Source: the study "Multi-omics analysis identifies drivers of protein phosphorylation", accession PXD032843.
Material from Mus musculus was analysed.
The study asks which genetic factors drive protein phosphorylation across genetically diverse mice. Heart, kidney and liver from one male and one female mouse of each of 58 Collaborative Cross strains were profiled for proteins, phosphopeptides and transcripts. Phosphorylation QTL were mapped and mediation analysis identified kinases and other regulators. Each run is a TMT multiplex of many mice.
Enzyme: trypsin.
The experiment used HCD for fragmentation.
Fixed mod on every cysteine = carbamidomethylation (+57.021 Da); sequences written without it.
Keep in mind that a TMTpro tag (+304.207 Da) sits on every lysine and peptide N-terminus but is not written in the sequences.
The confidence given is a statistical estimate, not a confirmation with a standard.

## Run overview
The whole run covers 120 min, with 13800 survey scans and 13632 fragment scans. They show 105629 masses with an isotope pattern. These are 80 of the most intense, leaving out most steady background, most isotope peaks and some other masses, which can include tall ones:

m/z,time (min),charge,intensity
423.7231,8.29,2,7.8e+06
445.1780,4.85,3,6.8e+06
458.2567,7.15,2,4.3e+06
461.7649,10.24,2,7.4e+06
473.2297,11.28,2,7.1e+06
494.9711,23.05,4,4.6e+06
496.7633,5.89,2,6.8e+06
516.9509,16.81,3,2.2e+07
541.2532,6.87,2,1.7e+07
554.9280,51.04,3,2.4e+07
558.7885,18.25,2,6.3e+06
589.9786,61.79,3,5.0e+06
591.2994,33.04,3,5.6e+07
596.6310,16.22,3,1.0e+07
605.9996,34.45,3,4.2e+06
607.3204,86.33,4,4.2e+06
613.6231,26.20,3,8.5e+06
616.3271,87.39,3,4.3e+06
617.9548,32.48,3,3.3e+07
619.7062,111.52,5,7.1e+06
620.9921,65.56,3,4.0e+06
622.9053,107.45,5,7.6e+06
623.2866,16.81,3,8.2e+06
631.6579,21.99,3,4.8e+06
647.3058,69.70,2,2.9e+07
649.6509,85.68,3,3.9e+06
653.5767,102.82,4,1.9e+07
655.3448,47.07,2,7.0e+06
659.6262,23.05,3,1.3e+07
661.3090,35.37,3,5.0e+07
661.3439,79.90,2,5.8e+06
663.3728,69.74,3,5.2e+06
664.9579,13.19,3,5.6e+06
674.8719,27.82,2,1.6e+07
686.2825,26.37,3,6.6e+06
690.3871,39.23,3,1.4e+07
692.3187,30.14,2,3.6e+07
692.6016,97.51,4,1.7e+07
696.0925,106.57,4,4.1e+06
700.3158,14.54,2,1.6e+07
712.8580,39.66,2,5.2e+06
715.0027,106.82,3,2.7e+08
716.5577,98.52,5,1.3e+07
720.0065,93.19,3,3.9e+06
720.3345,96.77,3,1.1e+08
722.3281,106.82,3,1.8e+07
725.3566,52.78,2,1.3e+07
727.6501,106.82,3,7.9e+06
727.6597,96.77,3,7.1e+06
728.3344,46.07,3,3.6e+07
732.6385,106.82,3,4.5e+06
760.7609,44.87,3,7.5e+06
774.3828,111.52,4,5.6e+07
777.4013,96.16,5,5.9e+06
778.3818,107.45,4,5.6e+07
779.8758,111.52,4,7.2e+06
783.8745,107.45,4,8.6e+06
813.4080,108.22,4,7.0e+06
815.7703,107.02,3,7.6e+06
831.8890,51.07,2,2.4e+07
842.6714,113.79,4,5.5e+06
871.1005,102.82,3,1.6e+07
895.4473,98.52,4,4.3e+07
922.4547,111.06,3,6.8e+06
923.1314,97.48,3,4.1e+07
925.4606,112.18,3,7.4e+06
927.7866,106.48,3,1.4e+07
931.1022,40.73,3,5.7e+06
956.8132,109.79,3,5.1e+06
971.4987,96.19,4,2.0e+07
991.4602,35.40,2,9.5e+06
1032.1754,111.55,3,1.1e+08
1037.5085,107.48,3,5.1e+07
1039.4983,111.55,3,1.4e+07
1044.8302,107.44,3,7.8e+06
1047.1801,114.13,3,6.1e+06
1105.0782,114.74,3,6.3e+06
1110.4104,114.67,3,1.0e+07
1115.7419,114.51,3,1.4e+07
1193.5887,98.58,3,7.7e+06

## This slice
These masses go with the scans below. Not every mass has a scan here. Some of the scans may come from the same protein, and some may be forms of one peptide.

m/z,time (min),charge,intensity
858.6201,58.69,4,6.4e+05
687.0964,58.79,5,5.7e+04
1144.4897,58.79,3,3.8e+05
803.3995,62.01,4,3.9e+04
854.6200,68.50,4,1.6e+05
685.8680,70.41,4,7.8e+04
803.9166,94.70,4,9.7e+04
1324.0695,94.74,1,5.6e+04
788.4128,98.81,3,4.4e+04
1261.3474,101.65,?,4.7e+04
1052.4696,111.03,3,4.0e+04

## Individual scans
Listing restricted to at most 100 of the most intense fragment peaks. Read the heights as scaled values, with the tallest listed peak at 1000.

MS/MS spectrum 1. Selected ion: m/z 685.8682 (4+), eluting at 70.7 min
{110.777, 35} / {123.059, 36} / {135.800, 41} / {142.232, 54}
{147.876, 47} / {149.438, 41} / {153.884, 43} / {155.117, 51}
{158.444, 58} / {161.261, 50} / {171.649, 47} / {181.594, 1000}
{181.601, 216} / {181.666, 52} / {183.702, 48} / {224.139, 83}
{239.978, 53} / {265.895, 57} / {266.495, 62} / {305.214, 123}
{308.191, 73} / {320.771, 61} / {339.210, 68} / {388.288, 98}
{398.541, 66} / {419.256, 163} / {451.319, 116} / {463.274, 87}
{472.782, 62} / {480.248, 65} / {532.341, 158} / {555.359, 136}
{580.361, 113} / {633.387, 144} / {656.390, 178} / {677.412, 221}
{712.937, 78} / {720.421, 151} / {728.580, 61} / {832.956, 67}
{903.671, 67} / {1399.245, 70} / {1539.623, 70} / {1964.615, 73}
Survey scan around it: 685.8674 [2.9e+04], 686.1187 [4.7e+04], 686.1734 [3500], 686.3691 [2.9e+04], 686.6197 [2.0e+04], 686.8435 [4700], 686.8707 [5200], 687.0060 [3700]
Leading candidate: NLTSSS(+79.97)LNDISDKPEK
Probability: 0.60
Not ruled out: NLTSS(+79.97)SLNDISDKPEK (0.35)
These differ only in where the modification sits.
Source protein: Electrogenic sodium bicarbonate cotransporter 1 (Slc4a4, O88343)
Labelled peaks (first sequence): 305.214 is whole tag, 339.210 is y3^2, 419.256 is b1, 451.319 is y1, 532.341 is b2, 555.359 is y4^2, 580.361 is y2, 633.387 is b3, 656.390 is y6^2, 677.412 is y3, 712.937 is y7^2, 720.421 is b4

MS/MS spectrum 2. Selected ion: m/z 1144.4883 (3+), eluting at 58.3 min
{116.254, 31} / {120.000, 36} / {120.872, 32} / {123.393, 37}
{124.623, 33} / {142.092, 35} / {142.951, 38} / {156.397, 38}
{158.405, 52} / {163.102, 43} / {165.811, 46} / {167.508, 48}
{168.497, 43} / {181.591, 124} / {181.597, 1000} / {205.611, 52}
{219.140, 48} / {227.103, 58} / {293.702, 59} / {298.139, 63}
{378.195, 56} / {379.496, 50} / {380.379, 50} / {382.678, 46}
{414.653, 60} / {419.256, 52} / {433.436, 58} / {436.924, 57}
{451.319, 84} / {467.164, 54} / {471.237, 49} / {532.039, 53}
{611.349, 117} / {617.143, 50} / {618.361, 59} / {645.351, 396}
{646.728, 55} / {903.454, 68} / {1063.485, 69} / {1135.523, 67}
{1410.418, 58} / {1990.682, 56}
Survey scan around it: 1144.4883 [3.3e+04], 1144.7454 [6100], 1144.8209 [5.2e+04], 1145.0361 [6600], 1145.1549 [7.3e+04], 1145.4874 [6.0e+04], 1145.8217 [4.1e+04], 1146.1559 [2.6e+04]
Leading candidate: GGPEPPASSEM(+15.99)DDNSLS(+79.97)PEACYECK
Probability: 0.55
Not ruled out: GGPEPPAS(+79.97)SEM(+15.99)DDNSLSPEACYECK (0.10); GGPEPPASSEM(+15.99)DDNS(+79.97)LSPEACYECK (0.10); GGPEPPASS(+79.97)EM(+15.99)DDNSLSPEACYECK (0.10)
These differ only in where the modification sits.
Source protein: Fibrillin-1 (Fbn1, Q61554)
Labelled peaks (first sequence): 298.139 is int PEA, 419.256 is b2, 451.319 is y1, 611.349 is y2, 645.351 is b4, 903.454 is y4, 1063.485 is y5

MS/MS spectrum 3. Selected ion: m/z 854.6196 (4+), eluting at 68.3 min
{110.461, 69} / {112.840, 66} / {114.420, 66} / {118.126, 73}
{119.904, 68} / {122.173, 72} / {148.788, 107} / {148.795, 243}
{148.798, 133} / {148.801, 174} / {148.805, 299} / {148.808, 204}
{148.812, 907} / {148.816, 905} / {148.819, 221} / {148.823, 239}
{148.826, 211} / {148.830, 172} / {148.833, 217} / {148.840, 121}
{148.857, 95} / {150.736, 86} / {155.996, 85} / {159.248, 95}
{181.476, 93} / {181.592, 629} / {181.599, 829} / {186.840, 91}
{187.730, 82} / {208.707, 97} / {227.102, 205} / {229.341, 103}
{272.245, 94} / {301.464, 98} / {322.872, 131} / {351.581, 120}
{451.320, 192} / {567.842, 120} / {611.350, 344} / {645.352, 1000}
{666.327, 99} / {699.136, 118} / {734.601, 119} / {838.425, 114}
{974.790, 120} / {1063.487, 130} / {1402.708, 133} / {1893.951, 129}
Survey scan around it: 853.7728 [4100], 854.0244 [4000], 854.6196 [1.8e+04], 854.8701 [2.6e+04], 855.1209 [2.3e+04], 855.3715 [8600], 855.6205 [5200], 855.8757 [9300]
Leading candidate: GGPEPPASSEMDDNSLS(+79.97)PEACYECK
Probability: 0.25
Not ruled out: GGPEPPAS(+79.97)SEMDDNSLSPEACYECK (0.15); GGPEPPASS(+79.97)EMDDNSLSPEACYECK (0.10); GGPEPPASSEMDDNS(+79.97)LSPEACYECK (0.05)
These differ only in where the modification sits.
Source protein: Fibrillin-1 (Fbn1, Q61554), if the peptide is right
Labelled peaks (first sequence): 451.320 is y1, 611.350 is y2, 645.352 is b4, 1063.487 is y5

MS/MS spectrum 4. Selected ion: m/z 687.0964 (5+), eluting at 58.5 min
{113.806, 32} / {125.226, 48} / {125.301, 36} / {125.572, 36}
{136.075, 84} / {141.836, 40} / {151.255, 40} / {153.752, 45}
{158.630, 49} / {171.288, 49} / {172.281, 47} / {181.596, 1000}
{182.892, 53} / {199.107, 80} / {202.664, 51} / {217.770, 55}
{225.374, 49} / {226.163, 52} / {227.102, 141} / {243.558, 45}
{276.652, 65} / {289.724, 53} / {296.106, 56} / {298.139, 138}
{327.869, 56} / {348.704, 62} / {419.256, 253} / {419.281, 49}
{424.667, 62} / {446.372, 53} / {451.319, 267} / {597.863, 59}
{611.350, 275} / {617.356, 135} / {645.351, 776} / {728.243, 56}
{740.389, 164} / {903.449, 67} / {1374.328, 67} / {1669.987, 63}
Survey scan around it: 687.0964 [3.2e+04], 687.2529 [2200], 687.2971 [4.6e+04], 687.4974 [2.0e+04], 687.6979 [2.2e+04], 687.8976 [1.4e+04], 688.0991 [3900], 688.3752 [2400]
Leading candidate: GGPEPPASSEM(+15.99)DDNSLS(+79.97)PEACYECK
Probability: 0.45
Not ruled out: GGPEPPAS(+79.97)SEM(+15.99)DDNSLSPEACYECK (0.15); GGPEPPASS(+79.97)EM(+15.99)DDNSLSPEACYECK (0.15); GGPEPPASSEM(+15.99)DDNS(+79.97)LSPEACYECK (0.10)
These differ only in where the modification sits.
Source protein: Fibrillin-1 (Fbn1, Q61554)
Labelled peaks (first sequence): 136.075 is imm Y, 199.107 is int PE-CO, 226.163 is y1^2, 227.102 is int PE, 298.139 is int PEA, 419.256 is b2, 451.319 is y1, 611.350 is y2, 617.356 is a4, 645.351 is b4, 740.389 is y3, 903.449 is y4

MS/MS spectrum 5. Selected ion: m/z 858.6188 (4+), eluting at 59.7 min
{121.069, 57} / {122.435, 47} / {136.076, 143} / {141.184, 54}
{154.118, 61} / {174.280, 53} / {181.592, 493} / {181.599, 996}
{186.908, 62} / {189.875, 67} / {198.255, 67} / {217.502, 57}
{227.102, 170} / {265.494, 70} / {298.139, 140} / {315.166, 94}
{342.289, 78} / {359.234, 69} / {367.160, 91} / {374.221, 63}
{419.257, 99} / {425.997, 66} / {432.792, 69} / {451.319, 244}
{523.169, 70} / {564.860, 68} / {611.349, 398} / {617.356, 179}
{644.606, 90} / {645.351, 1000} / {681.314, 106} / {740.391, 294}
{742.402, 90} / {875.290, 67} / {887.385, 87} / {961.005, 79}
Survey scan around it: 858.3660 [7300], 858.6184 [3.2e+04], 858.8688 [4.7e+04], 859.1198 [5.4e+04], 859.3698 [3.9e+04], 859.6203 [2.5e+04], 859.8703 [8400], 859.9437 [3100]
Leading candidate: GGPEPPASSEM(+15.99)DDNSLS(+79.97)PEACYECK
Probability: 0.30
Not ruled out: GGPEPPAS(+79.97)SEM(+15.99)DDNSLSPEACYECK (0.20); GGPEPPASS(+79.97)EM(+15.99)DDNSLSPEACYECK (0.15); GGPEPPASSEM(+15.99)DDNSLSPEACY(+79.97)ECK (0.15)
These differ only in where the modification sits.
Source protein: Fibrillin-1 (Fbn1, Q61554), if the peptide is right
Labelled peaks (first sequence): 136.076 is imm Y, 298.139 is int PEA, 315.166 is int NSL, 419.257 is b2, 451.319 is y1, 611.349 is y2, 617.356 is a4, 645.351 is b4, 740.391 is y3, 742.402 is b5

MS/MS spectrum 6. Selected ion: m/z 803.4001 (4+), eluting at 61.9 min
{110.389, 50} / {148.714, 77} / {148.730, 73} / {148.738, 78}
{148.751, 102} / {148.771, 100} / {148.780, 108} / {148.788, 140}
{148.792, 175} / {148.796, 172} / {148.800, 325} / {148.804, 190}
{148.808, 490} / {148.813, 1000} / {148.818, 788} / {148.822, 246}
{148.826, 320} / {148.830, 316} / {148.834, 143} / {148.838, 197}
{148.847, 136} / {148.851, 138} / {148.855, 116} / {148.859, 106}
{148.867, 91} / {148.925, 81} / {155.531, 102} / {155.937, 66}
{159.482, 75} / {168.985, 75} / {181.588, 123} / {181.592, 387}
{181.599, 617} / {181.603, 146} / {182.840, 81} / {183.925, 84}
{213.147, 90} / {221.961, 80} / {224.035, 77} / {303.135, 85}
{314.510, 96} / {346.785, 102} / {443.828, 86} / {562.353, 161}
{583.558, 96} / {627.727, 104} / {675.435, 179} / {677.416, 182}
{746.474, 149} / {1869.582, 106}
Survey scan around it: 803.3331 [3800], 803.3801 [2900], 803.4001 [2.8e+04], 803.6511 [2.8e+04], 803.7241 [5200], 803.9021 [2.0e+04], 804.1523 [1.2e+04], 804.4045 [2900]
Leading candidate: VSALAGPS(+79.97)SDDENEEESKPEK
Probability: 0.20
Not ruled out: VSALAGPSSDDENEEES(+79.97)KPEK (0.20); VSALAGPSS(+79.97)DDENEEESKPEK (0.15)
These differ only in where the modification sits.
Source protein: E3 ubiquitin-protein ligase HECTD1 (Hectd1, Q69ZR2), if the peptide is right
Labelled peaks (first sequence): 562.353 is b3, 675.435 is b4, 677.416 is y3, 746.474 is b5

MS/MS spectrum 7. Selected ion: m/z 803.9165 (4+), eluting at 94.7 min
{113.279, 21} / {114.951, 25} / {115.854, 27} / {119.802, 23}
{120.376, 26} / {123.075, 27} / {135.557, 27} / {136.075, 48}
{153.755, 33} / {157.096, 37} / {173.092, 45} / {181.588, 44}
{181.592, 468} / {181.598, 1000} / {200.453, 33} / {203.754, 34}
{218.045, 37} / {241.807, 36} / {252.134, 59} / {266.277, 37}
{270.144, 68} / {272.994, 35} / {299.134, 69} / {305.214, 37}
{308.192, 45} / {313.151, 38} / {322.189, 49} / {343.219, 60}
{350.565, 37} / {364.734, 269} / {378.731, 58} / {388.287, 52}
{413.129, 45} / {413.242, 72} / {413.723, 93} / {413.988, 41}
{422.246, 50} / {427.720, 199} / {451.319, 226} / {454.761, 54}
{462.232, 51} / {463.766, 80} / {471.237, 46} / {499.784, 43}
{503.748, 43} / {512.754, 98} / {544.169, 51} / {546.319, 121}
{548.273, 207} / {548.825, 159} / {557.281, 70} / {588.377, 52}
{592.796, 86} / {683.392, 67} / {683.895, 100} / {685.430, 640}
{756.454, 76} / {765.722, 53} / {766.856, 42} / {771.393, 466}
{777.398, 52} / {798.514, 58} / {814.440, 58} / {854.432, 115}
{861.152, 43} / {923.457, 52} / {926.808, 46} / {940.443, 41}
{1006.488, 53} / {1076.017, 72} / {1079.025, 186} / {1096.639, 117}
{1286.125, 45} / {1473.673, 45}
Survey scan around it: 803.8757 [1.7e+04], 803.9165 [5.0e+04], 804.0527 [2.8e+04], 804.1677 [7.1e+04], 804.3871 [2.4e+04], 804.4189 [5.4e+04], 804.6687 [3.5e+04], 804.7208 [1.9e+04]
Leading candidate: TAS(+79.97)PLSTAAATMVSSSPATPSNIPHK
Probability: 0.90
Not ruled out: -
Source protein: CAP-Gly domain-containing linker protein 1 (Clip1, Q922J3)
Labelled peaks: 252.134 is int PAT-H2O, 270.144 is int PAT, 299.134 is int PSN, 305.214 is whole tag, 343.219 is y3^2, 451.319 is y1, 546.319 is b3-H3PO4, 548.825 is y7^2, 588.377 is y2, 683.392 is y10^2, 683.895 is y10^2 13C, 685.430 is y3, 756.454 is b5-H3PO4, 798.514 is y4, 854.432 is b5, 923.457 is b6-H2O, 1096.639 is y7

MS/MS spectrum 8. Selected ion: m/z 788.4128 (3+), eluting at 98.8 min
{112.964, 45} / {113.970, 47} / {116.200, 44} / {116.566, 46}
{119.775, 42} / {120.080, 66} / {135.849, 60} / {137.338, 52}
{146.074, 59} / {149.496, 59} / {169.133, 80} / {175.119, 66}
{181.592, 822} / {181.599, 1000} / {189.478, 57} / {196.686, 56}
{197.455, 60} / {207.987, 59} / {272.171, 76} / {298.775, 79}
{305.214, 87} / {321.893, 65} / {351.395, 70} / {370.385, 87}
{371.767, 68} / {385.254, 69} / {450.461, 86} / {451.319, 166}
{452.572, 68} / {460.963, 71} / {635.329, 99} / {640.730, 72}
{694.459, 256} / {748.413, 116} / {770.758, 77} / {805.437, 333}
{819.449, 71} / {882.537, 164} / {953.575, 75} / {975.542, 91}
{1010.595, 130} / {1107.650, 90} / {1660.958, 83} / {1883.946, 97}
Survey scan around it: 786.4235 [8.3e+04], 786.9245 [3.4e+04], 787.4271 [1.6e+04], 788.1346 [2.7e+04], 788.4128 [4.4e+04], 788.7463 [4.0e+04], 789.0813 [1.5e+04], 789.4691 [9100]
Leading candidate: DGTGLGLGGGS(+79.97)PGASTPVLLPR
Probability: 0.99
Not ruled out: -
Source protein: FHF complex subunit HOOK-interacting protein 1B (Fhip1b, Q3U2I3)
Labelled peaks: 175.119 is y1, 272.171 is y2, 305.214 is whole tag, 385.254 is y3, 635.329 is b4, 694.459 is y6, 748.413 is b5, 805.437 is b6, 882.537 is y8, 953.575 is y9, 975.542 is b8, 1010.595 is y10, 1107.650 is y11

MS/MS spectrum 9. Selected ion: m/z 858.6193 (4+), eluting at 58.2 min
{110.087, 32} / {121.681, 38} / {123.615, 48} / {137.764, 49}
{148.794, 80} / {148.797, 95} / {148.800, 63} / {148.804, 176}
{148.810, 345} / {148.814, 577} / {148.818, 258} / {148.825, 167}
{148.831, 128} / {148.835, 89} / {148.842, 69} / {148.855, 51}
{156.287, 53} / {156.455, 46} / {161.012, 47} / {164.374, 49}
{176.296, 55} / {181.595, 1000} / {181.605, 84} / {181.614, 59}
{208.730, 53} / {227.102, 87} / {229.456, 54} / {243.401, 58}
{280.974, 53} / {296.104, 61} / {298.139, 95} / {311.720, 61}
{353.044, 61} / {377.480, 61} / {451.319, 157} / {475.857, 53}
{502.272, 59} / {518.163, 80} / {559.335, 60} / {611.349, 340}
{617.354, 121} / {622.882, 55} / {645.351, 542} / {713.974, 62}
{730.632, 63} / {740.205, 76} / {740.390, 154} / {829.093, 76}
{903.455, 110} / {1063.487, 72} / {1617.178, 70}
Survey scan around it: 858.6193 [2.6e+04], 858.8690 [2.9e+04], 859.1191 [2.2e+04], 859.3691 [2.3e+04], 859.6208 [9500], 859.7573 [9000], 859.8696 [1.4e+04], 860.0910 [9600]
Leading candidate: GGPEPPASSEM(+15.99)DDNSLS(+79.97)PEACYECK
Probability: 0.45
Not ruled out: GGPEPPAS(+79.97)SEM(+15.99)DDNSLSPEACYECK (0.20); GGPEPPASS(+79.97)EM(+15.99)DDNSLSPEACYECK (0.15); GGPEPPASSEM(+15.99)DDNS(+79.97)LSPEACYECK (0.10)
These differ only in where the modification sits.
Source protein: Fibrillin-1 (Fbn1, Q61554)
Labelled peaks (first sequence): 298.139 is int PEA, 451.319 is y1, 611.349 is y2, 617.354 is a4, 645.351 is b4, 740.390 is y3, 903.455 is y4, 1063.487 is y5

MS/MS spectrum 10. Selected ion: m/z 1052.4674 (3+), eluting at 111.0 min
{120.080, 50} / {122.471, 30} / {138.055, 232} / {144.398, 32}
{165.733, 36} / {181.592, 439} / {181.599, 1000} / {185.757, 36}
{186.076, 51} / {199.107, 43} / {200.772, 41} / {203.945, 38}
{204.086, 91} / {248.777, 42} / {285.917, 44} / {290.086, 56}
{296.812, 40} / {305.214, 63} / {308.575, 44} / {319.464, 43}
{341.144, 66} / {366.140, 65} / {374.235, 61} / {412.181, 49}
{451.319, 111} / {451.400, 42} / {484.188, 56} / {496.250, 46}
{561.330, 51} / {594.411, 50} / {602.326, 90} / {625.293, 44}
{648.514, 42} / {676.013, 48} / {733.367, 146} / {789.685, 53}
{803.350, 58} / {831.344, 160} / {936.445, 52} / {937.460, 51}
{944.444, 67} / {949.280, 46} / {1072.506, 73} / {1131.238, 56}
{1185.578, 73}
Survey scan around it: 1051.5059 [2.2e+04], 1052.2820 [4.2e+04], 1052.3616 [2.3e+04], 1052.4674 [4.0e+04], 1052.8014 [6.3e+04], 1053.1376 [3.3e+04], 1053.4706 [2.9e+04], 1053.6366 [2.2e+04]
Leading candidate: S(+79.97)PMMPENAENEGDALLQFTAEFSSR
Probability: 0.90
Not ruled out: -
Source protein: FAS-associated factor 1 (Faf1, P54731)
Labelled peaks: 120.080 is imm F, 305.214 is whole tag, 496.250 is y4, 602.326 is b3-H3PO4, 625.293 is y5, 733.367 is b4-H3PO4, 803.350 is a4, 831.344 is b4, 944.444 is y8, 1072.506 is y9, 1185.578 is y10

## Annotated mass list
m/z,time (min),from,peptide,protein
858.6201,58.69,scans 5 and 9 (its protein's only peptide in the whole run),GGPEPPASSEM(+15.99)DDNSLS(+79.97)PEACYECK (site uncertain),Fbn1 (rests on one peptide)
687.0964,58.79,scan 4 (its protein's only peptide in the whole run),GGPEPPASSEM(+15.99)DDNSLS(+79.97)PEACYECK (site uncertain),Fbn1 (rests on one peptide)
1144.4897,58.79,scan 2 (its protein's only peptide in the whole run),GGPEPPASSEM(+15.99)DDNSLS(+79.97)PEACYECK (site uncertain),Fbn1 (rests on one peptide)
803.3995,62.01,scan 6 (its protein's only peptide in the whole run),VSALAGPS(+79.97)SDDENEEESKPEK (only a guess),"Hectd1, if the peptide is right (rests on one peptide)"
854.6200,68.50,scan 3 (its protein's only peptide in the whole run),GGPEPPASSEMDDNSLS(+79.97)PEACYECK (only a guess),"Fbn1, if the peptide is right (rests on one peptide)"
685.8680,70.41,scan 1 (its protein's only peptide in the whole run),NLTSSS(+79.97)LNDISDKPEK (site uncertain),Slc4a4 (rests on one peptide)
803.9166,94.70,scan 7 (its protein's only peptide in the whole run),TAS(+79.97)PLSTAAATMVSSSPATPSNIPHK,Clip1 (rests on one peptide)
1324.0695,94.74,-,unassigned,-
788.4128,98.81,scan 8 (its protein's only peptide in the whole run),DGTGLGLGGGS(+79.97)PGASTPVLLPR,Fhip1b (rests on one peptide)
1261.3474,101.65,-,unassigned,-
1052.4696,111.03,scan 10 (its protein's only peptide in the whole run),S(+79.97)PMMPENAENEGDALLQFTAEFSSR,Faf1 (rests on one peptide)